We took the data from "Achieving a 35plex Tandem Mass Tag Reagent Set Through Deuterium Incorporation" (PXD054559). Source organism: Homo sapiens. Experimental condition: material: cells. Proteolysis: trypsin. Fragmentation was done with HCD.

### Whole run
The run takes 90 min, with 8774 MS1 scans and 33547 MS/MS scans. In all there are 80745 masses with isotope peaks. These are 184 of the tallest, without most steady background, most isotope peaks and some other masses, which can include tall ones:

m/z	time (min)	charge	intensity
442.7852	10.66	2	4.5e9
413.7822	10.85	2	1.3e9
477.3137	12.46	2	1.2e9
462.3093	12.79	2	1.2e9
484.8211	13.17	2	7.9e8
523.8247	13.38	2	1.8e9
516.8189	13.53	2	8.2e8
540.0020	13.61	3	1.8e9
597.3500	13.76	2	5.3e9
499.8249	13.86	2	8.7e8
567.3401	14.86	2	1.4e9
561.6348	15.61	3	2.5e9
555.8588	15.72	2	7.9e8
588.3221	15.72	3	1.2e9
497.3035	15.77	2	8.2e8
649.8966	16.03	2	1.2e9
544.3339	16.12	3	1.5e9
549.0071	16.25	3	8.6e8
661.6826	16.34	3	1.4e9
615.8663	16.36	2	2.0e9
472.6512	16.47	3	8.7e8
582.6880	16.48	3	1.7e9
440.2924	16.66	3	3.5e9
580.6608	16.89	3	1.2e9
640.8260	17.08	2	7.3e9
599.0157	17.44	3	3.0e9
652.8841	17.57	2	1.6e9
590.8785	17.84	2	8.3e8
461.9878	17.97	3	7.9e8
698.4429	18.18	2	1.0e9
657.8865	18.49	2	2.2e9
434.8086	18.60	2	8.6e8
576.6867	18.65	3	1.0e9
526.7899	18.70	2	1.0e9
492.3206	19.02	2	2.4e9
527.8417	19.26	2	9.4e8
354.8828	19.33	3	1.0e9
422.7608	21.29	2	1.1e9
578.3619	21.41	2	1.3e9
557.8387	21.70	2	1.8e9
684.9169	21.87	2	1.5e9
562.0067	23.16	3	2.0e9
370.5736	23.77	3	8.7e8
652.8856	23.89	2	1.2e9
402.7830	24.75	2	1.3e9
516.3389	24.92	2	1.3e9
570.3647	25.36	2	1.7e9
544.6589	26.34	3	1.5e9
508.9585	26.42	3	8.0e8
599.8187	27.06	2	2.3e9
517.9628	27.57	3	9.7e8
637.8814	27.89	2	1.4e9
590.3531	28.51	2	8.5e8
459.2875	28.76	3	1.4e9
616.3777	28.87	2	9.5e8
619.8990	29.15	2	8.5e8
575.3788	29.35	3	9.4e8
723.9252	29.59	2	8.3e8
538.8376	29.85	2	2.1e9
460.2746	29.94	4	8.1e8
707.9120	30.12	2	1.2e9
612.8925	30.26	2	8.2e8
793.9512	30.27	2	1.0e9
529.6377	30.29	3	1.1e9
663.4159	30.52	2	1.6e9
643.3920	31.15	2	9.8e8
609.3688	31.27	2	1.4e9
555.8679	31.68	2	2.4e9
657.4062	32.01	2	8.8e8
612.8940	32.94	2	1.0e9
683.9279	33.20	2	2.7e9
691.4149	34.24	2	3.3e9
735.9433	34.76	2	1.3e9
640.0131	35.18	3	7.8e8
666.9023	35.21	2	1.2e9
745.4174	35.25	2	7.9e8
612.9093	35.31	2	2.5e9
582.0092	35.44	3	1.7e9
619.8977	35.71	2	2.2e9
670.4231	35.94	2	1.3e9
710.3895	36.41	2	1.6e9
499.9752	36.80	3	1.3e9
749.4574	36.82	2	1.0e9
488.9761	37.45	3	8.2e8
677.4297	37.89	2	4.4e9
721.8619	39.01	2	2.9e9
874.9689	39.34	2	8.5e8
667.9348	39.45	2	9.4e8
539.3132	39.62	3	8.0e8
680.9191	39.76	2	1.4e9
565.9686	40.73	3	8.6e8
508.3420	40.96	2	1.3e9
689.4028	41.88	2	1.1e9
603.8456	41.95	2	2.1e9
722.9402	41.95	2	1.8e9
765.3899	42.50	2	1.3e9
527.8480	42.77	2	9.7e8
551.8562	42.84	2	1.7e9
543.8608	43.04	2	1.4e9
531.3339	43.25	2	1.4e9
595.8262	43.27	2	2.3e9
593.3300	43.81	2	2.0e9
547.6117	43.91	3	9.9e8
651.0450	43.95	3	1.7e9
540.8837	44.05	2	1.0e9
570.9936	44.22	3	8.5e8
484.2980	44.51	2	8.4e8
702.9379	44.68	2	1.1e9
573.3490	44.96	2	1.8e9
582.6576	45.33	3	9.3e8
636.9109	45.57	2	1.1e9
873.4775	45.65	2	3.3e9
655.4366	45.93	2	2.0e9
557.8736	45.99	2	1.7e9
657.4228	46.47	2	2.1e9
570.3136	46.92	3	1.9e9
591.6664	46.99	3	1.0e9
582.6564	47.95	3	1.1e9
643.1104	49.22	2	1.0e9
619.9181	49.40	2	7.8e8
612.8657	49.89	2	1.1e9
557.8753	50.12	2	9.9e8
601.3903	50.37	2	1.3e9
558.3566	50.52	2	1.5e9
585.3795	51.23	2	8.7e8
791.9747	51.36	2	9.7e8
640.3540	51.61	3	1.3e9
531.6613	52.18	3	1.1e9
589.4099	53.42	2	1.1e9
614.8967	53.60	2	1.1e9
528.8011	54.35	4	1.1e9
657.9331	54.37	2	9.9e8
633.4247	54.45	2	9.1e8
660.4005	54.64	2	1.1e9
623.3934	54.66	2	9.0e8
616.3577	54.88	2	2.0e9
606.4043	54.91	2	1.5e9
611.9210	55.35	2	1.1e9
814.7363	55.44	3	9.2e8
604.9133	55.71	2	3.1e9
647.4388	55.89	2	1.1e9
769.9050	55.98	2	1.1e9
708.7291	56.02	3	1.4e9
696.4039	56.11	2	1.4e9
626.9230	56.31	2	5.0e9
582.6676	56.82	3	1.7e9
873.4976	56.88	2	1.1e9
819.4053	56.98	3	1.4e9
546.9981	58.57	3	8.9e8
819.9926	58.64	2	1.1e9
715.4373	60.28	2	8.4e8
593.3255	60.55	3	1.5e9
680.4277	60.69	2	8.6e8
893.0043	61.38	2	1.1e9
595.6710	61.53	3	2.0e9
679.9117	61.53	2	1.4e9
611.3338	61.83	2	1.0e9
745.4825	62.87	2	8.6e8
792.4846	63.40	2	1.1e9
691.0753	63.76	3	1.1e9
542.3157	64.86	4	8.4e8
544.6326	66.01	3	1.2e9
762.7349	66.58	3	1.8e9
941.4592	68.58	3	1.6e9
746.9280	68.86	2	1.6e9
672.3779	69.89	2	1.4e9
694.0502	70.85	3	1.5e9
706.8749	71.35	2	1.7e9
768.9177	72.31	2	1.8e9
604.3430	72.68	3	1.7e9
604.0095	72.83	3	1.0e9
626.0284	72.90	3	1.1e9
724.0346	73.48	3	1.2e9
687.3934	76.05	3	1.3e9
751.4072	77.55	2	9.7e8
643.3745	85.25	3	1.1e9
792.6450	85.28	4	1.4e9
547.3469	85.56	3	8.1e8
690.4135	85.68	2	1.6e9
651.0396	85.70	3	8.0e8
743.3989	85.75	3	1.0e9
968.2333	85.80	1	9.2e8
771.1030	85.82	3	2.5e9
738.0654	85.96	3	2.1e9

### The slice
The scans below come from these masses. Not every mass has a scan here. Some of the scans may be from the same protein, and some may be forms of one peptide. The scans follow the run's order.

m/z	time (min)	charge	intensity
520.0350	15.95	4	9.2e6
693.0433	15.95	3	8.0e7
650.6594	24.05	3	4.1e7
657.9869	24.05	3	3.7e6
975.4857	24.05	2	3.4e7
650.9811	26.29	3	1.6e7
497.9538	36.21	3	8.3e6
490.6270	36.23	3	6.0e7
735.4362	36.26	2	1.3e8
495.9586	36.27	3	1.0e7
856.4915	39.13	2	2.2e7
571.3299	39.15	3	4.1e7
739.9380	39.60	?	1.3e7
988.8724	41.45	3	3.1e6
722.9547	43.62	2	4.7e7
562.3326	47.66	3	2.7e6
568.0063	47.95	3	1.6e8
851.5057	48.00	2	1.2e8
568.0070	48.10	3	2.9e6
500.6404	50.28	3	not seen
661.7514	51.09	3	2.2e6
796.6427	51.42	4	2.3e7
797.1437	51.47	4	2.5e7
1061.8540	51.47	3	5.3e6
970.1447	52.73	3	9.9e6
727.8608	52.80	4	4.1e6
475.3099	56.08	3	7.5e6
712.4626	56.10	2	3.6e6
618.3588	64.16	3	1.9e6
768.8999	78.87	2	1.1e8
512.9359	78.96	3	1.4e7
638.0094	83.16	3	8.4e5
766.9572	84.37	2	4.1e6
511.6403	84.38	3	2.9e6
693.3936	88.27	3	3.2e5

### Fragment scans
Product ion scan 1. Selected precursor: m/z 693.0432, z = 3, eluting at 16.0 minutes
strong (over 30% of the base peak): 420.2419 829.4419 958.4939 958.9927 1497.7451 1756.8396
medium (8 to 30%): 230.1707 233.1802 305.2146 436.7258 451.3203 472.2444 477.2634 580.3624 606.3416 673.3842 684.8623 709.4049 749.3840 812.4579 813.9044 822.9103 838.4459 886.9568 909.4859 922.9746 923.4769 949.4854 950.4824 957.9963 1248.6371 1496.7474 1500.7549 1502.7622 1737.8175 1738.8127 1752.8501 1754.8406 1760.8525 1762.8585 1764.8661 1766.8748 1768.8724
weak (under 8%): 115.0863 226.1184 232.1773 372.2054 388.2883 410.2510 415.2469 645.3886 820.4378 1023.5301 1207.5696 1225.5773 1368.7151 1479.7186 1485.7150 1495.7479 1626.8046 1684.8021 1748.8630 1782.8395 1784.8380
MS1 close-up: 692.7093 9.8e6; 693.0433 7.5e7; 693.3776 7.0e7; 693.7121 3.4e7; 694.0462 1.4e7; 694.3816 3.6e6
Proposed sequence: (+304.21)-DGPVRPQNAEEEK(+304.21) (high, 99%)
Protein: Zinc transporter SLC39A7 (SLC39A7, Q92504)
Fragment ions: 305.2146 is whole tag; 410.2510 is int GPVR; 415.2469 is b5 2+; 420.2419 is b1; 451.3203 is y1; 477.2634 is b2; 580.3624 is y2; 645.3886 is a4; 673.3842 is b4; 684.8623 is b10 2+; 709.4049 is y3; 749.3840 is b11 2+; 812.4579 is b5-NH3; 813.9044 is b12 2+; 820.4378 is y4-H2O; 829.4419 is y12 2+; 838.4459 is y4; 909.4859 is y5; 1023.5301 is y6; 1248.6371 is y8; 1368.7151 is b10; 1626.8046 is b12

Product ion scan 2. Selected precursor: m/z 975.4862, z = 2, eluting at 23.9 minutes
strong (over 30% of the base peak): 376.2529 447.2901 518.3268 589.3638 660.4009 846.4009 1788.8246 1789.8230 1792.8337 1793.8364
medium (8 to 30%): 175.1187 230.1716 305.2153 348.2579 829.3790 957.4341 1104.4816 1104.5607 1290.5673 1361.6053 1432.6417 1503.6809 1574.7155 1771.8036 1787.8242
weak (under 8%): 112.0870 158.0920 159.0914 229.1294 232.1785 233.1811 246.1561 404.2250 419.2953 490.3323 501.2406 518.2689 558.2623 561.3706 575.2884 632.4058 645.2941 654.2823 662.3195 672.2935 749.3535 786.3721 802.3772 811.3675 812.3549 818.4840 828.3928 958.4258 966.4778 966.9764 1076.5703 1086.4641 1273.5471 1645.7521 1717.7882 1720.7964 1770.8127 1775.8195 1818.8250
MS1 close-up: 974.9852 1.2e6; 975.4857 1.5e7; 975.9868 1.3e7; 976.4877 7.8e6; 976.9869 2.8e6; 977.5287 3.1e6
Proposed sequence: (+304.21)-AAAAAWEEPSSGNGTAR (high, 99%)
Protein: Protein RCC2 (RCC2, Q9P258)
Fragment ions: 112.0870 is Imm-R-NH3; 158.0920 is y1-NH3; 159.0914 is Imm-W; 175.1187 is y1; 229.1294 is y2-NH3; 246.1561 is y2; 305.2153 is whole tag; 348.2579 is a1; 376.2529 is b1; 404.2250 is y4; 419.2953 is a2; 447.2901 is b2; 490.3323 is a3; 501.2406 is y5-NH3; 518.2689 is y5; 518.3268 is b3; 558.2623 is y6-NH3; 561.3706 is a4; 575.2884 is y6; 589.3638 is b4; 632.4058 is a5; 645.2941 is y7-NH3; 660.4009 is b5; 662.3195 is y7; 672.2935 is y13-H2O 2+; 749.3535 is y8; 828.3928 is y9-H2O; 829.3790 is y9-NH3; 846.4009 is y9; 957.4341 is y10-H2O; 958.4258 is y10-NH3; 966.4778 is prec-H2O 2+; 966.9764 is prec-NH3 2+; 1076.5703 is a8; 1104.4816 is y11; 1104.5607 is b8; 1273.5471 is y12-NH3; 1290.5673 is y12; 1361.6053 is y13; 1432.6417 is y14; 1503.6809 is y15; 1574.7155 is y16

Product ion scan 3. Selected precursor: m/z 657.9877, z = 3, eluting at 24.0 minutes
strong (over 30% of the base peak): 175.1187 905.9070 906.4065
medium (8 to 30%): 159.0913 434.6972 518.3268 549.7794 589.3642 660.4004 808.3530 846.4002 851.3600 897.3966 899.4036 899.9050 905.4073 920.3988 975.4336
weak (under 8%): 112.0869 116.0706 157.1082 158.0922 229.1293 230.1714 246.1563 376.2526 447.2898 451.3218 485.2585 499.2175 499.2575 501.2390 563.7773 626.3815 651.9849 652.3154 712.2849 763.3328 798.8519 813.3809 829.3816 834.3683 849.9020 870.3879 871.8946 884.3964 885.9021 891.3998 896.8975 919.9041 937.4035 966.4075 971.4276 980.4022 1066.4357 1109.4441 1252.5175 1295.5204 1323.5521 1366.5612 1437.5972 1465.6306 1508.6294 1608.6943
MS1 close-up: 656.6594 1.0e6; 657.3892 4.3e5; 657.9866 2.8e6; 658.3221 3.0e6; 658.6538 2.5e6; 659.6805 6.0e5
Against scan 2, the neutral mass is about 21.98 Da heavier. The peaks in common include that scan's b1, b2, b3, b4, b5, y1, y2 and y9.
Proposed sequence: (+304.21)-AAAAAWEEPSSGNGTAR and a sodium ion in place of a proton (+21.982 Da), position not fixed by the fragments (fairly high, 90%)
Protein: Protein RCC2 (RCC2, Q9P258)
Fragment ions: 112.0869 is Imm-R-NH3; 157.1082 is y1-H2O; 158.0922 is y1-NH3; 159.0913 is Imm-W; 175.1187 is y1; 229.1293 is y2-NH3; 246.1563 is y2; 376.2526 is b1; 447.2898 is b2; 501.2390 is y5-NH3; 518.3268 is b3; 589.3642 is b4; 651.9849 is prec-H2O 3+; 652.3154 is prec-NH3 3+; 660.4004 is b5; 763.3328 is y15 2+; 798.8519 is y16 2+; 829.3816 is y9-NH3; 846.4002 is y9; 1109.4441 is y11-NH3; 1295.5204 is y12-NH3; 1366.5612 is y13-NH3; 1437.5972 is y14-NH3; 1508.6294 is y15-NH3

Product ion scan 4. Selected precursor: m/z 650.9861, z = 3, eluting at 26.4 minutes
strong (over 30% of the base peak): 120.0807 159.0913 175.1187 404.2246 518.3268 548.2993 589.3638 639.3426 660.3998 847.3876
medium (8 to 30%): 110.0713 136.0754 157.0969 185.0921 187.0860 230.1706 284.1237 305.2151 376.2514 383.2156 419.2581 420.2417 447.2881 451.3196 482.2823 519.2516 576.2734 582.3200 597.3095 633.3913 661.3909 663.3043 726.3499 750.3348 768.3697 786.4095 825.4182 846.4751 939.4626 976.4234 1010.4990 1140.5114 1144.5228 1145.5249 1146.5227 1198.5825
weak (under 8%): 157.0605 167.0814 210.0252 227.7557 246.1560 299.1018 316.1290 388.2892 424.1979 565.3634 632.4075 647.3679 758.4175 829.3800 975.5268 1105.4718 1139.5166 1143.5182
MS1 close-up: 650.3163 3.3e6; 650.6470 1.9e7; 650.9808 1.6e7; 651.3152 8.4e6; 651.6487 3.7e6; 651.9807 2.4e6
Relative to scan 2, the neutral mass is about 0.98 Da heavier. Recurring here: that scan's b1, b2, b3, b4, b5, y1, y2 and y4. Shifted by that mass: scan 2's y5 to 519.2516, y6 to 576.2734, y7 to 663.3043, y8 to 750.3348, y9 to 847.3876.
Proposed sequence: (+304.21)-AAAAAWEEPSSGN(+0.98)GTAR (high, 99%)
Protein: Protein RCC2 (RCC2, Q9P258)
Fragment ions: 157.0969 is int PS-CO; 159.0913 is Imm-W; 167.0814 is int PS-H2O; 175.1187 is y1; 185.0921 is int PS; 246.1560 is y2; 305.2151 is whole tag; 316.1290 is int WE; 376.2514 is b1; 404.2246 is y4; 424.1979 is y9 2+; 447.2881 is b2; 518.3268 is b3; 519.2516 is y5; 576.2734 is y6; 589.3638 is b4; 632.4075 is a5; 660.3998 is b5; 663.3043 is y7; 750.3348 is y8; 829.3800 is y9-H2O; 846.4751 is b6; 847.3876 is y9; 975.5268 is b7; 976.4234 is y10; 1105.4718 is y11

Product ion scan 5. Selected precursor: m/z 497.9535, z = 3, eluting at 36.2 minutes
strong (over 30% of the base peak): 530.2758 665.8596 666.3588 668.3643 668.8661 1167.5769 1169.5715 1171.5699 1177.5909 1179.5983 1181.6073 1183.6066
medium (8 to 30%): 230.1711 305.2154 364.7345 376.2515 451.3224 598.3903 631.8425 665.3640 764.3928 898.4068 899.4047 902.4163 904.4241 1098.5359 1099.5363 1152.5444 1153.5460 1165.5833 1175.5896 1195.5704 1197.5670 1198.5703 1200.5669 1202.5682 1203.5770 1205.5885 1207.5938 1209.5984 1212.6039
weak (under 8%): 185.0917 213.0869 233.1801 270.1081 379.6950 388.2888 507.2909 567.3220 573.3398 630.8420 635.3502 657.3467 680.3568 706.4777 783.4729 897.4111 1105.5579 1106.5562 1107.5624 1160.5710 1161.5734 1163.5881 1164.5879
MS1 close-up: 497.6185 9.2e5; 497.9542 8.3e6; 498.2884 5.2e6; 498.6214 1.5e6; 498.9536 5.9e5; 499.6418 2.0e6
Proposed sequence: (+304.21)-AMQEALAK(+304.21) + a sodium ion in place of a proton (+21.982 Da) (site open) (low, 40%) or another sequence or form (low, 60%)
Protein: Eukaryotic translation initiation factor 5B (EIF5B, O60841), if the peptide is right
Fragment ions: 305.2154 is whole tag; 376.2515 is b1; 451.3224 is y1; 507.2909 is b2; 635.3502 is b3; 706.4777 is y4

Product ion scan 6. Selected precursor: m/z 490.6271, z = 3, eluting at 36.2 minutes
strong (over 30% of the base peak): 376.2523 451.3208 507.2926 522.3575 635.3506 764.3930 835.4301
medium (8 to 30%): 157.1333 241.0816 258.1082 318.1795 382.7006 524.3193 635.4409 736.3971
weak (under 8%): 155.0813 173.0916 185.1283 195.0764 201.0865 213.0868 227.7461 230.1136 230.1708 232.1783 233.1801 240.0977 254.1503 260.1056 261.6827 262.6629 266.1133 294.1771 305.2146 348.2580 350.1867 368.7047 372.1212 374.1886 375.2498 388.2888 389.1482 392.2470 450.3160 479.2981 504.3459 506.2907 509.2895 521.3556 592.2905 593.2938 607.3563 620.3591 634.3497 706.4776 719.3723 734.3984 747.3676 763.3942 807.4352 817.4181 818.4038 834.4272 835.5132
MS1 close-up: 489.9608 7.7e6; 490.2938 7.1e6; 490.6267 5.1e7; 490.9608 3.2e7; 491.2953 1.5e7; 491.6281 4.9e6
Proposed sequence: (+304.21)-AMQEALAK(+304.21) (high, 99%)
Protein: Eukaryotic translation initiation factor 5B (EIF5B, O60841)
Fragment ions: 157.1333 is int AL-CO; 173.0916 is int EA-CO; 185.1283 is int AL; 201.0865 is int EA; 230.1136 is int QE-CO; 240.0977 is int QE-H2O; 258.1082 is int QE; 260.1056 is int MQ; 261.6827 is y2 2+; 305.2146 is whole tag; 348.2580 is a1; 376.2523 is b1; 389.1482 is int MQE; 451.3208 is y1; 479.2981 is a2; 504.3459 is y2-H2O; 507.2926 is b2; 522.3575 is y2; 607.3563 is a3; 635.3506 is b3; 635.4409 is y3; 706.4776 is y4; 736.3971 is a4; 747.3676 is b4-NH3; 764.3930 is b4; 807.4352 is a5; 817.4181 is b5-H2O; 818.4038 is b5-NH3; 835.4301 is b5; 835.5132 is y5

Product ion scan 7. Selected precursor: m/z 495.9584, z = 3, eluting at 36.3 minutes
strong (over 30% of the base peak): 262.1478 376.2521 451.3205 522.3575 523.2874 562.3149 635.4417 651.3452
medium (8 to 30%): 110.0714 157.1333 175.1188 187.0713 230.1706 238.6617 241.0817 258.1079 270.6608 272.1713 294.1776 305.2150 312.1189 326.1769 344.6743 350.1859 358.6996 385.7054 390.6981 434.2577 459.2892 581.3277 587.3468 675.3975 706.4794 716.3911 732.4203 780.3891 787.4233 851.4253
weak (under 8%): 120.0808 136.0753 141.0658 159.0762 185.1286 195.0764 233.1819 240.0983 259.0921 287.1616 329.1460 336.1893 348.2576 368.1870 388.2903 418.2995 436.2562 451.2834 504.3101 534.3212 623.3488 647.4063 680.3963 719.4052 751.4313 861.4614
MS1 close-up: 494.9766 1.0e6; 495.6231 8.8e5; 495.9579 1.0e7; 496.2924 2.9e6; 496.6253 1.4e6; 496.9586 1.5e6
Relative to scan 6, this peptide measures about 15.99 Da heavier. Shared peaks include that scan's b1, y1, y2, y3 and y4. Moved by the same mass: that scan's b2 to 523.2874, b3 to 651.3452, b4 to 780.3891, b5 to 851.4253.
Proposed sequence: (+304.21)-AM(+15.99)QEALAK(+304.21) (high, 99%)
Protein: Eukaryotic translation initiation factor 5B (EIF5B, O60841)
Fragment ions: 157.1333 is int AL-CO; 185.1286 is int AL; 240.0983 is int QE-H2O; 258.1079 is int QE; 305.2150 is whole tag; 329.1460 is int QEA; 348.2576 is a1; 376.2521 is b1; 451.3205 is y1; 459.2892 is b2-CH4SO; 522.3575 is y2; 523.2874 is b2; 587.3468 is b3-CH4SO; 623.3488 is a3; 635.4417 is y3; 651.3452 is b3; 706.4794 is y4; 716.3911 is b4-CH4SO; 780.3891 is b4; 787.4233 is b5-CH4SO; 851.4253 is b5

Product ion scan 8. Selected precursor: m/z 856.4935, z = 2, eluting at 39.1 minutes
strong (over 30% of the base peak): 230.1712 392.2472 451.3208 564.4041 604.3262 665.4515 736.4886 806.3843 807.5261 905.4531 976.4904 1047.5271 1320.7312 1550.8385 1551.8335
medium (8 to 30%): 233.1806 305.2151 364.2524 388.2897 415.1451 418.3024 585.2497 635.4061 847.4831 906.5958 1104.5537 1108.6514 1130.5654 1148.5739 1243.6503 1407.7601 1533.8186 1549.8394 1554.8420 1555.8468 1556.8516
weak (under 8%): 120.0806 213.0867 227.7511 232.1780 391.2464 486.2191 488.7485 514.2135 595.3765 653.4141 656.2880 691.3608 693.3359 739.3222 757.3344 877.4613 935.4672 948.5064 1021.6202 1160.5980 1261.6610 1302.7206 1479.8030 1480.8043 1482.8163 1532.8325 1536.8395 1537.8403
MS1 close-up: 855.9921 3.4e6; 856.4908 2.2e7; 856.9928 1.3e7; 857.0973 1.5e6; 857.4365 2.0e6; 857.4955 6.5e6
Proposed sequence: (+304.21)-SPDSDVAATLK(+304.21) (high, 99%)
Protein: Eukaryotic translation initiation factor 5B (EIF5B, O60841)
Fragment ions: 213.0867 is int PD; 305.2151 is whole tag; 364.2524 is a1; 392.2472 is b1; 415.1451 is int PDSD; 451.3208 is y1; 514.2135 is int PDSDV; 564.4041 is y2; 585.2497 is int PDSDVA; 604.3262 is b3; 665.4515 is y3; 691.3608 is b4; 736.4886 is y4; 806.3843 is b5; 807.5261 is y5; 847.4831 is prec-H2O 2+; 877.4613 is a6; 905.4531 is b6; 906.5958 is y6; 976.4904 is b7; 1021.6202 is y7; 1047.5271 is b8; 1108.6514 is y8; 1130.5654 is b9-H2O; 1148.5739 is b9; 1243.6503 is b10-H2O; 1261.6610 is b10; 1302.7206 is y10-H2O; 1320.7312 is y10

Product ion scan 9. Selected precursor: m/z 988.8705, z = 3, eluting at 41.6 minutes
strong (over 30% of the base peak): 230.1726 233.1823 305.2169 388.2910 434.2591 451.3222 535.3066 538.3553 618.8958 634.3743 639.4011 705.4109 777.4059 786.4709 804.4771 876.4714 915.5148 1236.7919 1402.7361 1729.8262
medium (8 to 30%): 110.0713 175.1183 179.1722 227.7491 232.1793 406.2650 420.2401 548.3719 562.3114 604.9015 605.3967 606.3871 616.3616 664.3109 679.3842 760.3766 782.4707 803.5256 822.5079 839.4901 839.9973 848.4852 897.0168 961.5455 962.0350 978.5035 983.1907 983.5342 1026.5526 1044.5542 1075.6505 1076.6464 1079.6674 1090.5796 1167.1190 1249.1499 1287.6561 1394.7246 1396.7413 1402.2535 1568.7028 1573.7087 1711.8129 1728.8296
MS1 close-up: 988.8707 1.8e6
Proposed sequence: (+304.21)-ETVAVK(+304.21)PTENNEEEFTSK(+304.21) (high, 99%)
Protein: Eukaryotic translation initiation factor 5B (EIF5B, O60841)
Fragment ions: 305.2169 is whole tag; 406.2650 is a1; 434.2591 is b1; 451.3222 is y1; 535.3066 is b2; 538.3553 is y2; 616.3616 is b3-H2O; 618.8958 is b6 2+; 634.3743 is b3; 639.4011 is y3; 705.4109 is b4; 782.4707 is b9 2+; 786.4709 is y4; 804.4771 is b5; 839.4901 is b10 2+; 839.9973 is b10 2+ M+1; 915.5148 is y5; 983.1907 is prec-NH3 3+; 1026.5526 is y6-H2O; 1044.5542 is y6; 1236.7919 is b6; 1711.8129 is y12-NH3; 1728.8296 is y12; 1729.8262 is y12 M+1

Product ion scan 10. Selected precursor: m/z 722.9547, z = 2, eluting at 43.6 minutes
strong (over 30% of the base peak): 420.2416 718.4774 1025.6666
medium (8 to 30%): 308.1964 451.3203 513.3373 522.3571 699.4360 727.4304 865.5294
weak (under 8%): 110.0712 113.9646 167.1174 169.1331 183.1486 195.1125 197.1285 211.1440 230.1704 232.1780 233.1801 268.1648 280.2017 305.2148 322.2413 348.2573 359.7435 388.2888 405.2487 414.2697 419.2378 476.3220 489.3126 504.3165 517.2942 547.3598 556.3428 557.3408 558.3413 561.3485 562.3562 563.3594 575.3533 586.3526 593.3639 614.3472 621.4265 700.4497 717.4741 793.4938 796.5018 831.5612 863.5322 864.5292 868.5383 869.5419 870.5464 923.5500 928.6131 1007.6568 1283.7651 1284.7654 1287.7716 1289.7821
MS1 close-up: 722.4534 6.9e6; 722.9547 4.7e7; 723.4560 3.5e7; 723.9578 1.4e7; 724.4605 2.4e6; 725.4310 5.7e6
Proposed sequence: (+304.21)-DPPIPVAK(+304.21) (high, 99%)
Protein: Protein disulfide-isomerase A4 (PDIA4, P13667)
Fragment ions: 167.1174 is int PP-CO; 169.1331 is int PV-CO; 183.1486 is int PI-CO; 195.1125 is int PP; 197.1285 is int PV; 211.1440 is int PI; 268.1648 is int PVA; 305.2148 is whole tag; 308.1964 is int PPI; 359.7435 is y4 2+; 405.2487 is int PPIP; 420.2416 is b1; 451.3203 is y1; 504.3165 is int PPIPV; 513.3373 is y7 2+; 517.2942 is b2; 522.3571 is y2; 575.3533 is int PPIPVA; 586.3526 is a3; 614.3472 is b3; 621.4265 is y3; 699.4360 is a4; 718.4774 is y4; 727.4304 is b4; 831.5612 is y5; 923.5500 is b6; 928.6131 is y6; 1025.6666 is y7

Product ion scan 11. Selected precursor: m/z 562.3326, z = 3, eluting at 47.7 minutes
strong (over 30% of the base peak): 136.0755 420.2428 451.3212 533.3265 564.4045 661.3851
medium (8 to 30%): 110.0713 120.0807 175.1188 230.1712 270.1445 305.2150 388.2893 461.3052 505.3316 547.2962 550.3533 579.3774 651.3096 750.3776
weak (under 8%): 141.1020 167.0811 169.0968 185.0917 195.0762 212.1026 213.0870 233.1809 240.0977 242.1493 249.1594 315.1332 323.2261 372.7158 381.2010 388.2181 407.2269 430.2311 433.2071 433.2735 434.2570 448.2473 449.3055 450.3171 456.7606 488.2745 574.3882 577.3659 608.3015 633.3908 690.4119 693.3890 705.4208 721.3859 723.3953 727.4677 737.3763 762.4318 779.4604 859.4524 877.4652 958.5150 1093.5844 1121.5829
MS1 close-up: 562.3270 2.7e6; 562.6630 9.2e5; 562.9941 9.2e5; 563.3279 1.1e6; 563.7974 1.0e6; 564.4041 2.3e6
Proposed sequence: (+304.21)-DIQTN(-17.03)VYIK(+304.21) (medium, 75%) or another sequence or form (very low, 25%)
Protein: 26S proteasome non-ATPase regulatory subunit 8 (PSMD8, P48556), if the peptide is right
Fragment ions: 136.0755 is Imm-Y; 242.1493 is int IQ; 305.2150 is whole tag; 420.2428 is b1; 451.3212 is y1; 505.3316 is a2; 533.3265 is b2; 564.4045 is y2; 633.3908 is a3; 661.3851 is b3; 727.4677 is y3; 762.4318 is b4; 859.4524 is b5; 958.5150 is b6; 1093.5844 is a7; 1121.5829 is b7

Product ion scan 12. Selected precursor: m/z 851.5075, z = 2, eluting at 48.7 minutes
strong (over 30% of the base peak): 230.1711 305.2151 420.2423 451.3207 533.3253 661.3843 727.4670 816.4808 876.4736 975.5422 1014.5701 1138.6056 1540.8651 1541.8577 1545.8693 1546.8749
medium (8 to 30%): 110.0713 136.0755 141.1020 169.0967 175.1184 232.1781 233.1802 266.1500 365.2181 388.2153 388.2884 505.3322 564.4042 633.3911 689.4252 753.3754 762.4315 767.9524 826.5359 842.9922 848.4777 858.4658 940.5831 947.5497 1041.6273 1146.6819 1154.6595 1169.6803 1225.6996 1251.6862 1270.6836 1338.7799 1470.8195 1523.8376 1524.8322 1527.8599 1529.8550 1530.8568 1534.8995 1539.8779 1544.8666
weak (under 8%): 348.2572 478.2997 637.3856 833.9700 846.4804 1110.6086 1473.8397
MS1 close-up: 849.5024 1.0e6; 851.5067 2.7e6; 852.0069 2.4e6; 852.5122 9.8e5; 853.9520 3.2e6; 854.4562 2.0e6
Proposed sequence: (+304.21)-DIQTNVYIK(+304.21) (high, 99%)
Protein: 26S proteasome non-ATPase regulatory subunit 8 (PSMD8, P48556)
Fragment ions: 136.0755 is Imm-Y; 305.2151 is whole tag; 420.2423 is b1; 451.3207 is y1; 505.3322 is a2; 533.3253 is b2; 564.4042 is y2; 633.3911 is a3; 661.3843 is b3; 727.4670 is y3; 762.4315 is b4; 826.5359 is y4; 842.9922 is prec-NH3 2+; 848.4777 is a5; 858.4658 is b5-H2O; 876.4736 is b5; 940.5831 is y5; 947.5497 is a6; 975.5422 is b6; 1041.6273 is y6; 1110.6086 is a7; 1138.6056 is b7; 1169.6803 is y7; 1251.6862 is b8

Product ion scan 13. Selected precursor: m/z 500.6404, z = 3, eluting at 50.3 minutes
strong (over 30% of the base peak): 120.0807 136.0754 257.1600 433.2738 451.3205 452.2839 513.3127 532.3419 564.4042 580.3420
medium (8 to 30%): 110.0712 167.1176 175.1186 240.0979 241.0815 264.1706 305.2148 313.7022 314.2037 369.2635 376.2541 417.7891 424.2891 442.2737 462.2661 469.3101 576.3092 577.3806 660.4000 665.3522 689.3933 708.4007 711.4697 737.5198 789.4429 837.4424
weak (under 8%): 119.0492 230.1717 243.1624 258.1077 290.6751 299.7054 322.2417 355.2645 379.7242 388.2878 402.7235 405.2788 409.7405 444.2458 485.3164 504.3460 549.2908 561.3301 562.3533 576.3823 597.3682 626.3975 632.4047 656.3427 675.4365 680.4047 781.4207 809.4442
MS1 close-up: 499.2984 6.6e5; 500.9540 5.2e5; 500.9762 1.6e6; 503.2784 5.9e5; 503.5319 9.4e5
Proposed sequence: (+304.21)-QVQEFLK(+304.21) (high, 99%)
Protein: Protein disulfide-isomerase A4 (PDIA4, P13667)
Fragment ions: 120.0807 is Imm-F; 305.2148 is whole tag; 405.2788 is a1; 433.2738 is b1; 451.3205 is y1; 504.3460 is a2; 532.3419 is b2; 564.4042 is y2; 632.4047 is a3; 660.4000 is b3; 711.4697 is y3; 789.4429 is b4

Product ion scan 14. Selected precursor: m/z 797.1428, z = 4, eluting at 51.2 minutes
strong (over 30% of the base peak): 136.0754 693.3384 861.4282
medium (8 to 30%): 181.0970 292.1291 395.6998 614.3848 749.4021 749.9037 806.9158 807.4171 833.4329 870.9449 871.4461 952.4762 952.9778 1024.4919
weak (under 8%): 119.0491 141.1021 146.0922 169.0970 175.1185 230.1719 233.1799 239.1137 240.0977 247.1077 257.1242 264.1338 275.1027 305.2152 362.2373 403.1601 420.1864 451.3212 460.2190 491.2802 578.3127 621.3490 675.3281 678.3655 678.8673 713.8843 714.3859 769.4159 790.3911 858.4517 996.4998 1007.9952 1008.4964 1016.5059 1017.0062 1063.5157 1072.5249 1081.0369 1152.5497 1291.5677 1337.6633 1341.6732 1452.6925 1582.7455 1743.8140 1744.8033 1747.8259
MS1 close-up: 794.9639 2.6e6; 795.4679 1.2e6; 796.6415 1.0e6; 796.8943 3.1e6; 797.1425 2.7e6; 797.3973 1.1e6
Proposed sequence: (+304.21)-GESDPAYQQYQDAANNLREDYK(+304.21) isolated at M+2 (fairly high, 95%)
Protein: Protein disulfide-isomerase A4 (PDIA4, P13667)
Fragment ions: 136.0754 is Imm-Y; 141.1021 is int PA-CO; 169.0970 is int PA; 257.1242 is int QQ; 264.1338 is int YQ-CO; 292.1291 is int YQ; 305.2152 is whole tag; 362.2373 is b1; 420.1864 is int YQQ; 451.3212 is y1; 460.2190 is int PAYQ; 491.2802 is b2; 578.3127 is b3; 614.3848 is y2; 621.3490 is y7 2+; 675.3281 is b4-H2O; 678.3655 is y8 2+; 678.8673 is y8 2+ M+1; 693.3384 is b4; 713.8843 is y9 2+; 714.3859 is y9 2+ M+1; 749.4021 is y10 2+; 749.9037 is y10 2+ M+1; 790.3911 is b5; 806.9158 is y11 2+; 807.4171 is y11 2+ M+1; 833.4329 is a6; 858.4517 is y4; 861.4282 is b6; 870.9449 is y12 2+; 871.4461 is y12 2+ M+1; 952.4762 is y13 2+; 952.9778 is y13 2+ M+1; 996.4998 is a7; 1007.9952 is y14-NH3 2+; 1008.4964 is y14-NH3 2+ M+1; 1016.5059 is y14 2+; 1017.0062 is y14 2+ M+1; 1024.4919 is b7; 1152.5497 is b8

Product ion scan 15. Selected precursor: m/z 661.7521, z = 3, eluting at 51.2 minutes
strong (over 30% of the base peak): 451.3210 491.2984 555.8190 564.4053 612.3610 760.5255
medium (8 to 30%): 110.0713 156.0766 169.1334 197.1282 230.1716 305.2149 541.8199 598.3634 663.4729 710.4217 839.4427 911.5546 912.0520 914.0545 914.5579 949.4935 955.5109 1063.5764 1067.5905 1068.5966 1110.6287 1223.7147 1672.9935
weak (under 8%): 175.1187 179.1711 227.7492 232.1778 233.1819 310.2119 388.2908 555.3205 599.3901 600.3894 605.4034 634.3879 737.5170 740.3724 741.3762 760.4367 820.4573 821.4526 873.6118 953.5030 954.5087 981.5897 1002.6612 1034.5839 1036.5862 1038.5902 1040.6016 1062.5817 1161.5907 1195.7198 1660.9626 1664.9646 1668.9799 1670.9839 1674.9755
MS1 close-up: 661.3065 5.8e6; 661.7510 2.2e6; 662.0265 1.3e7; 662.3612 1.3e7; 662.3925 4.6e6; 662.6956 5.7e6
Proposed sequence: (+304.21)-K(+304.21)EDEIPVLK(+304.21) (high, 99%)
Protein: Eukaryotic translation initiation factor 5B (EIF5B, O60841)
Fragment ions: 169.1334 is int PV-CO; 197.1282 is int PV; 305.2149 is whole tag; 310.2119 is int IPV; 451.3210 is y1; 491.2984 is b3 2+; 555.8190 is b4 2+; 564.4053 is y2; 612.3610 is b5 2+; 663.4729 is y3; 710.4217 is b7 2+; 737.5170 is b1; 760.5255 is y4; 873.6118 is y5; 981.5897 is b3; 1002.6612 is y6; 1110.6287 is b4; 1195.7198 is a5; 1223.7147 is b5

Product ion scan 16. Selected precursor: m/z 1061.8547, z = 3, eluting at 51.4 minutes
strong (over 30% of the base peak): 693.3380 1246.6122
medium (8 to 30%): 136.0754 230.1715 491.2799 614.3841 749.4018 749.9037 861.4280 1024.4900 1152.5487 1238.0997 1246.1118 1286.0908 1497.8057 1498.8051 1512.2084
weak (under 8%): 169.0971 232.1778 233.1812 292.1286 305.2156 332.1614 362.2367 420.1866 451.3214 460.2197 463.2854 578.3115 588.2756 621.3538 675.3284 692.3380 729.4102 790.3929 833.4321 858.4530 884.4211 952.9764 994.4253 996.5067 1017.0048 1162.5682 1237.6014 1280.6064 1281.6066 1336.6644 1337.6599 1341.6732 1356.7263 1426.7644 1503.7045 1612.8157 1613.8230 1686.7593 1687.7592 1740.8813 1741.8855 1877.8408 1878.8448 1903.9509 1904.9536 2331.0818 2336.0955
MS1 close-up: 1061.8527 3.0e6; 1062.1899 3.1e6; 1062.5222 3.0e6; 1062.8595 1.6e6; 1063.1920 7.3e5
Proposed sequence: (+304.21)-GESDPAYQQYQDAANNLREDYK(+304.21) (high, 99%)
Protein: Protein disulfide-isomerase A4 (PDIA4, P13667)
Fragment ions: 136.0754 is Imm-Y; 169.0971 is int PA; 292.1286 is int YQ; 305.2156 is whole tag; 332.1614 is int PAY; 362.2367 is b1; 420.1866 is int YQQ; 451.3214 is y1; 460.2197 is int PAYQ; 463.2854 is a2; 491.2799 is b2; 578.3115 is b3; 588.2756 is int PAYQQ; 614.3841 is y2; 675.3284 is b4-H2O; 693.3380 is b4; 729.4102 is y3; 749.4018 is y10 2+; 749.9037 is y10 2+ M+1; 790.3929 is b5; 833.4321 is a6; 858.4530 is y4; 861.4280 is b6; 1024.4900 is b7; 1152.5487 is b8; 1237.6014 is y18-NH3 2+; 1238.0997 is y18-NH3 2+ M+1; 1246.1118 is y18 2+; 1280.6064 is b9; 1281.6066 is b9 M+1; 1426.7644 is y9; 1497.8057 is y10; 1498.8051 is y10 M+1; 1612.8157 is y11; 1613.8230 is y11 M+1; 1686.7593 is b12; 1687.7592 is b12 M+1; 1740.8813 is y12; 1741.8855 is y12 M+1; 1903.9509 is y13; 1904.9536 is y13 M+1

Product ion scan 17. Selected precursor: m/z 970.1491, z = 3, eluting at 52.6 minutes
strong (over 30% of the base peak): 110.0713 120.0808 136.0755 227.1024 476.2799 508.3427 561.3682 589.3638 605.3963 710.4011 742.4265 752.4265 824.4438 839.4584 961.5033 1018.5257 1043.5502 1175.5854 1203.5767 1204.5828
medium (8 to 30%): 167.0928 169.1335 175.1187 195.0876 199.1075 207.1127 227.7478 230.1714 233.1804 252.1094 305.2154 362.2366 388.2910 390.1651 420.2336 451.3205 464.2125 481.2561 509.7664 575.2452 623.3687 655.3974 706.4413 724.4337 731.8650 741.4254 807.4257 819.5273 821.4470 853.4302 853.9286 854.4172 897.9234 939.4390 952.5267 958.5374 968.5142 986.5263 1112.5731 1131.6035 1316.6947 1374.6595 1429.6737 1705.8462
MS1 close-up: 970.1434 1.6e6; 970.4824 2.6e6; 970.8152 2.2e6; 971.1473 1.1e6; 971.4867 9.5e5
Proposed sequence: (+304.21)-GNLYSFGC(+57.02)PEYGQLGHNSDGK(+304.21) (high, 99%)
Protein: Protein RCC2 (RCC2, Q9P258)
Fragment ions: 110.0713 is Imm-H; 120.0808 is Imm-F; 136.0755 is Imm-Y; 167.0928 is int GH-CO; 195.0876 is int GH; 199.1075 is int PE-CO; 227.1024 is int PE; 252.1094 is int HN; 305.2154 is whole tag; 362.2366 is b1; 390.1651 is int PEY; 451.3205 is y1; 476.2799 is b2; 481.2561 is y6 2+; 508.3427 is y2; 509.7664 is y7 2+; 561.3682 is a3; 575.2452 is int PEYGQ; 589.3638 is b3; 623.3687 is y3; 710.4011 is y4; 724.4337 is a4; 731.8650 is y11-NH3 2+; 752.4265 is b4; 807.4257 is y5-NH3; 821.4470 is b5-H2O; 824.4438 is y5; 839.4584 is b5; 853.4302 is y13 2+; 853.9286 is y13 2+ M+1; 958.5374 is a6; 961.5033 is y6; 968.5142 is b6-H2O; 986.5263 is b6; 1018.5257 is y7; 1043.5502 is b7; 1131.6035 is y8; 1175.5854 is a8; 1203.5767 is b8; 1204.5828 is b8 M+1; 1316.6947 is y10; 1429.6737 is b10; 1705.8462 is y13

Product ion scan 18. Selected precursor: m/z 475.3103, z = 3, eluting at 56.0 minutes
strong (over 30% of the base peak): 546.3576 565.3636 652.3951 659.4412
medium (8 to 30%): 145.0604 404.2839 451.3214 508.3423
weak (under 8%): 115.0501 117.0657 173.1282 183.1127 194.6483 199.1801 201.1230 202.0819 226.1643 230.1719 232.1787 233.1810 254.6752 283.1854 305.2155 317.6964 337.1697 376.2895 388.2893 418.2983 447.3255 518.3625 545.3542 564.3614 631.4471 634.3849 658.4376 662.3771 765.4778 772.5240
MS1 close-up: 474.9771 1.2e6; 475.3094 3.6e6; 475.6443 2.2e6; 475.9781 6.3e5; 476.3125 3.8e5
Proposed sequence: (+304.21)-VAALISGGK(+304.21) (high, 99%)
Protein: Diphthine--ammonia ligase (DPH6, Q7L8W6)
Fragment ions: 115.0501 is int GG; 117.0657 is int SG-CO; 145.0604 is int SG; 173.1282 is int IS-CO; 183.1127 is int IS-H2O; 201.1230 is int IS; 202.0819 is int SGG; 226.1643 is y1 2+; 254.6752 is y2 2+; 283.1854 is y3 2+; 305.2155 is whole tag; 317.6964 is y4-H2O 2+; 376.2895 is a1; 404.2839 is b1; 447.3255 is a2; 451.3214 is y1; 508.3423 is y2; 518.3625 is a3; 546.3576 is b3; 565.3636 is y3; 631.4471 is a4; 634.3849 is y4-H2O; 652.3951 is y4; 659.4412 is b4; 765.4778 is y5; 772.5240 is b5

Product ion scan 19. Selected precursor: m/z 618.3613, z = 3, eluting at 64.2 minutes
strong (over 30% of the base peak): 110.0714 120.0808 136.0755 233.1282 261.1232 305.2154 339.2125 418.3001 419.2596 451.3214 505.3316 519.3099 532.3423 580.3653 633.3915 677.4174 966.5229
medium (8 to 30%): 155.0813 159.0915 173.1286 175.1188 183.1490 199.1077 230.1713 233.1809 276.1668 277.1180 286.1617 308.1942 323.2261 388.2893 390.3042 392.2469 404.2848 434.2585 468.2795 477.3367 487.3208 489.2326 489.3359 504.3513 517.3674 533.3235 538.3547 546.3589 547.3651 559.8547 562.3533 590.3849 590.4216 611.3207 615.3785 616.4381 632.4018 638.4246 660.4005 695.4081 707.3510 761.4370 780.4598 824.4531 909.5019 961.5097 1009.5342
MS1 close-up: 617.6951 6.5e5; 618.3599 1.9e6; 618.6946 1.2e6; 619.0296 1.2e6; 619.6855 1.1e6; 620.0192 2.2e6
Proposed sequence: (+304.21)-NLTFEGPLPEK(+304.21) (high, 99%)
Protein: Sialate O-acetylesterase (SIAE, Q9HAT2)
Fragment ions: 120.0808 is Imm-F; 305.2154 is whole tag; 339.2125 is y3 2+; 419.2596 is b1; 451.3214 is y1; 504.3513 is a2; 532.3423 is b2; 562.3533 is y2-H2O; 580.3653 is y2; 615.3785 is b3-H2O; 633.3915 is b3; 677.4174 is y3; 780.4598 is b4; 909.5019 is b5; 966.5229 is b6

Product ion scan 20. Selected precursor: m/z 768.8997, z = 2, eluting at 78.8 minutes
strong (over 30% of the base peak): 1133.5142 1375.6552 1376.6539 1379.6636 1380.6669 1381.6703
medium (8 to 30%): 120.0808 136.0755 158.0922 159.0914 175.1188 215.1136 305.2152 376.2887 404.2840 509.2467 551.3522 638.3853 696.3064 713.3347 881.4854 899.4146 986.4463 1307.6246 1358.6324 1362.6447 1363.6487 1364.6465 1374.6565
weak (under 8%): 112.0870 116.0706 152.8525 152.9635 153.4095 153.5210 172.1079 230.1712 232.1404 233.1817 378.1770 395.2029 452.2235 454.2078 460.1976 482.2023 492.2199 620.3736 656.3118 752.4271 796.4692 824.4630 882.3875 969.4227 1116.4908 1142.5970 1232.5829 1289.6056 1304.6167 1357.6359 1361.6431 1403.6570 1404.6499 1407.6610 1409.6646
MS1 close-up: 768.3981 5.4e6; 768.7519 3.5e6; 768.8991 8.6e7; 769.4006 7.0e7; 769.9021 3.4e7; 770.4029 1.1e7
Proposed sequence: (+304.21)-VFSWGFGGYGR (high, 99%)
Protein: Protein RCC2 (RCC2, Q9P258)
Fragment ions: 112.0870 is Imm-R-NH3; 120.0808 is Imm-F; 136.0755 is Imm-Y; 158.0922 is y1-NH3; 159.0914 is Imm-W; 175.1188 is y1; 215.1136 is y2-NH3; 232.1404 is y2; 305.2152 is whole tag; 376.2887 is a1; 378.1770 is y3-NH3; 395.2029 is y3; 404.2840 is b1; 452.2235 is y4; 492.2199 is y5-NH3; 509.2467 is y5; 551.3522 is b2; 620.3736 is b3-H2O; 638.3853 is b3; 656.3118 is y6; 696.3064 is y7-NH3; 713.3347 is y7; 796.4692 is a4; 824.4630 is b4; 881.4854 is b5; 882.3875 is y8-NH3; 899.4146 is y8; 969.4227 is y9-NH3; 986.4463 is y9; 1116.4908 is y10-NH3; 1133.5142 is y10; 1142.5970 is b8

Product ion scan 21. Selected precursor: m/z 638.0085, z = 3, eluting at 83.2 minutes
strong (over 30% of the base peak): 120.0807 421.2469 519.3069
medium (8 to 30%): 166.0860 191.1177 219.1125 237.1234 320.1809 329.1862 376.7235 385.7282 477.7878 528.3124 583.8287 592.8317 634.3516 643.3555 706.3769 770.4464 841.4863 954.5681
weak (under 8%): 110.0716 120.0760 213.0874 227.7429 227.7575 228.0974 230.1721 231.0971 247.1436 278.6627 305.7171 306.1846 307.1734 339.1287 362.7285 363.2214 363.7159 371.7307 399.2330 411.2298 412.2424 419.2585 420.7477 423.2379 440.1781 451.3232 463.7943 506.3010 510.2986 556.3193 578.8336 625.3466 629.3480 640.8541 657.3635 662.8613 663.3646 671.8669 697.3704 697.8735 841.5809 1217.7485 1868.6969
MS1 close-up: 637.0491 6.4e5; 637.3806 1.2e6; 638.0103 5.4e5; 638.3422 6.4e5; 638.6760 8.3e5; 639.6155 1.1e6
Proposed sequence: (+304.21)-NHTLALTETGSVFAF (high, 99%)
Protein: Protein RCC2 (RCC2, Q9P258)
Fragment ions: 110.0716 is Imm-H; 120.0807 is Imm-F; 166.0860 is y1; 213.0874 is int TE-H2O; 219.1125 is y2-H2O; 231.0971 is int TE; 237.1234 is y2; 247.1436 is int VF; 278.6627 is b2 2+; 320.1809 is b3-H2O 2+; 329.1862 is b3 2+; 376.7235 is b4-H2O 2+; 385.7282 is b4 2+; 412.2424 is b5-H2O 2+; 419.2585 is b1; 421.2469 is b5 2+; 423.2379 is int HTLA; 477.7878 is b6 2+; 519.3069 is b7-H2O 2+; 528.3124 is b7 2+; 556.3193 is b2; 583.8287 is b8-H2O 2+; 592.8317 is b8 2+; 634.3516 is b9-H2O 2+; 643.3555 is b9 2+; 657.3635 is b3; 662.8613 is b10-H2O 2+; 663.3646 is b10-H2O 2+ M+1; 671.8669 is b10 2+; 706.3769 is b11-H2O 2+; 770.4464 is b4; 841.4863 is b5; 954.5681 is b6

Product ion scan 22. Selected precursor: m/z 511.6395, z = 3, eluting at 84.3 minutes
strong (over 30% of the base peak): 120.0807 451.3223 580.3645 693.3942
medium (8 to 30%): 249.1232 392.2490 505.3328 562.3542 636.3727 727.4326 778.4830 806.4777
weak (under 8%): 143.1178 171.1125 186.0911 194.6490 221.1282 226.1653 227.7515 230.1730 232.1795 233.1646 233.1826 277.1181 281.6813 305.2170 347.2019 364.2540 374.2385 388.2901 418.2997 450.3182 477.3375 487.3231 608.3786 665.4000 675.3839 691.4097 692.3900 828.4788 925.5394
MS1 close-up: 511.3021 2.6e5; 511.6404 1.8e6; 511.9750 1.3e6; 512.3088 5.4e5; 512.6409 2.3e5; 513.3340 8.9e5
Proposed sequence: (+304.21)-SLGMIFEK(+304.21) (high, 99%)
Protein: Ornithine transcarbamylase, mitochondrial (OTC, P00480)
Fragment ions: 120.0807 is Imm-F; 143.1178 is int LG-CO; 171.1125 is int LG; 226.1653 is y1 2+; 249.1232 is int FE-CO; 277.1181 is int FE; 281.6813 is y2-H2O 2+; 305.2170 is whole tag; 364.2540 is a1; 392.2490 is b1; 451.3223 is y1; 477.3375 is a2; 487.3231 is b2-H2O; 505.3328 is b2; 562.3542 is b3; 580.3645 is y2; 665.4000 is a4; 675.3839 is b4-H2O; 693.3942 is b4; 727.4326 is y3; 778.4830 is a5; 806.4777 is b5

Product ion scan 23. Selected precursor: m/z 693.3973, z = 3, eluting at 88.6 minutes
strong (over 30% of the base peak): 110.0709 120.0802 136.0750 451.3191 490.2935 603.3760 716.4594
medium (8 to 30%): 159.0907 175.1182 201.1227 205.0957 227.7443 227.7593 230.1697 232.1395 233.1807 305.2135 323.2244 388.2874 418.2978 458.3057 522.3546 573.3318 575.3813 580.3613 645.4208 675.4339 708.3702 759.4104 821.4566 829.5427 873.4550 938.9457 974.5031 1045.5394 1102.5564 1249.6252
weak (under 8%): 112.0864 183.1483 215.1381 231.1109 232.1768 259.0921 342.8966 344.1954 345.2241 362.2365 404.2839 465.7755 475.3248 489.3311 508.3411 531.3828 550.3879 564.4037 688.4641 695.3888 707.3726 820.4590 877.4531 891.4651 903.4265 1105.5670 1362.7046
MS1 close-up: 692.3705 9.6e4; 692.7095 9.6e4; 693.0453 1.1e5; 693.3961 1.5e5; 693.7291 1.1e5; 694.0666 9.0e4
Proposed sequence: (+304.21)-GQLLIFGATNWDLIGR (high, 99%)
Protein: Protein RCC2 (RCC2, Q9P258)
Fragment ions: 112.0864 is Imm-R-NH3; 120.0802 is Imm-F; 159.0907 is Imm-W; 175.1182 is y1; 205.0957 is int FG; 232.1395 is y2; 305.2135 is whole tag; 345.2241 is y3; 362.2365 is b1; 458.3057 is y4; 490.2935 is b2; 573.3318 is y5; 575.3813 is a3; 603.3760 is b3; 688.4641 is a4; 716.4594 is b4; 759.4104 is y6; 829.5427 is b5; 873.4550 is y7; 974.5031 is y8; 1045.5394 is y9; 1102.5564 is y10; 1249.6252 is y11; 1362.7046 is y12

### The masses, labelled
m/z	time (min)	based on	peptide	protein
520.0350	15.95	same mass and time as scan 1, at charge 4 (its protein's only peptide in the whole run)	(+304.21)-DGPVRPQNAEEEK(+304.21)	SLC39A7 (rests on one peptide)
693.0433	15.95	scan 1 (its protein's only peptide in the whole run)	(+304.21)-DGPVRPQNAEEEK(+304.21)	SLC39A7 (rests on one peptide)
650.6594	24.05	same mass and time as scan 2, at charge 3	(+304.21)-AAAAAWEEPSSGNGTAR	RCC2
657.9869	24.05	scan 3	(+304.21)-AAAAAWEEPSSGNGTAR + a sodium ion in place of a proton (+21.982 Da) (site open)	RCC2
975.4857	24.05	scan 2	(+304.21)-AAAAAWEEPSSGNGTAR	RCC2
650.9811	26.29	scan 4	(+304.21)-AAAAAWEEPSSGN(+0.98)GTAR	RCC2
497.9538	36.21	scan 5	(+304.21)-AMQEALAK(+304.21) plus a sodium ion in place of a proton (+21.982 Da), site not determined (only a guess)	EIF5B, if the peptide is right
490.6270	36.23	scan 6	(+304.21)-AMQEALAK(+304.21)	EIF5B
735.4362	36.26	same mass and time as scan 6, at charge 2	(+304.21)-AMQEALAK(+304.21)	EIF5B
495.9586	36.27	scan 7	(+304.21)-AM(+15.99)QEALAK(+304.21)	EIF5B
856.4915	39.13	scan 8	(+304.21)-SPDSDVAATLK(+304.21)	EIF5B
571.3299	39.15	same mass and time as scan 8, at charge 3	(+304.21)-SPDSDVAATLK(+304.21)	EIF5B
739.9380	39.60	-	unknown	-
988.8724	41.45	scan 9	(+304.21)-ETVAVK(+304.21)PTENNEEEFTSK(+304.21)	EIF5B
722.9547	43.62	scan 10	(+304.21)-DPPIPVAK(+304.21)	PDIA4
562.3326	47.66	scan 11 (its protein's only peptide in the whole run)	(+304.21)-DIQTN(-17.03)VYIK(+304.21) (uncertain)	PSMD8, if the peptide is right (rests on one peptide)
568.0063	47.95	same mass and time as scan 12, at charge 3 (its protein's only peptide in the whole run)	(+304.21)-DIQTNVYIK(+304.21)	PSMD8 (rests on one peptide)
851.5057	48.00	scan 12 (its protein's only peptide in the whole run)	(+304.21)-DIQTNVYIK(+304.21)	PSMD8 (rests on one peptide)
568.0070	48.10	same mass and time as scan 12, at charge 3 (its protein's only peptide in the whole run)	(+304.21)-DIQTNVYIK(+304.21)	PSMD8 (rests on one peptide)
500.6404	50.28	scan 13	(+304.21)-QVQEFLK(+304.21)	PDIA4
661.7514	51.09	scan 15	(+304.21)-K(+304.21)EDEIPVLK(+304.21)	EIF5B
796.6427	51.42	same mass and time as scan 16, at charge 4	(+304.21)-GESDPAYQQYQDAANNLREDYK(+304.21)	PDIA4
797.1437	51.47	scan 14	(+304.21)-GESDPAYQQYQDAANNLREDYK(+304.21) isolated at M+2	PDIA4
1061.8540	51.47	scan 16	(+304.21)-GESDPAYQQYQDAANNLREDYK(+304.21)	PDIA4
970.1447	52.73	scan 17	(+304.21)-GNLYSFGC(+57.02)PEYGQLGHNSDGK(+304.21)	RCC2
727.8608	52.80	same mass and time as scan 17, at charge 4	(+304.21)-GNLYSFGC(+57.02)PEYGQLGHNSDGK(+304.21)	RCC2
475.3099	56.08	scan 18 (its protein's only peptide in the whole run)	(+304.21)-VAALISGGK(+304.21)	DPH6 (rests on one peptide)
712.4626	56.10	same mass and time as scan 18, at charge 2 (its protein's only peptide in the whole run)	(+304.21)-VAALISGGK(+304.21)	DPH6 (rests on one peptide)
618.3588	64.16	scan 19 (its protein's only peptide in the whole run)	(+304.21)-NLTFEGPLPEK(+304.21)	SIAE (rests on one peptide)
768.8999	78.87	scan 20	(+304.21)-VFSWGFGGYGR	RCC2
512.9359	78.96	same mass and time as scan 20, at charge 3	(+304.21)-VFSWGFGGYGR	RCC2
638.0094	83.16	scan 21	(+304.21)-NHTLALTETGSVFAF	RCC2
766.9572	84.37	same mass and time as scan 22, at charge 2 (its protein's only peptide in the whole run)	(+304.21)-SLGMIFEK(+304.21)	OTC (rests on one peptide)
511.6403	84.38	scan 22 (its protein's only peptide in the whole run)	(+304.21)-SLGMIFEK(+304.21)	OTC (rests on one peptide)
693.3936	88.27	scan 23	(+304.21)-GQLLIFGATNWDLIGR	RCC2

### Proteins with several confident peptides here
- Scans 2, 3, 4, 17, 20, 21 and 23: 5 peptides of Protein RCC2 (RCC2, Q9P258). These scans cover residues 6-22, 104-119, 212-226, 273-293 and 351-361 of its 522 residues.
- Scans 6, 7, 8, 9 and 15: 4 peptides of Eukaryotic translation initiation factor 5B (EIF5B, O60841). These scans cover residues 77-94, 343-350, 767-777 and 952-960 of its 1220 residues. Scan 5 may belong here too.
- Scans 10, 13, 14 and 16: 3 peptides of Protein disulfide-isomerase A4 (PDIA4, P13667). These scans cover residues 112-119, 295-301 and 314-335 of its 645 residues.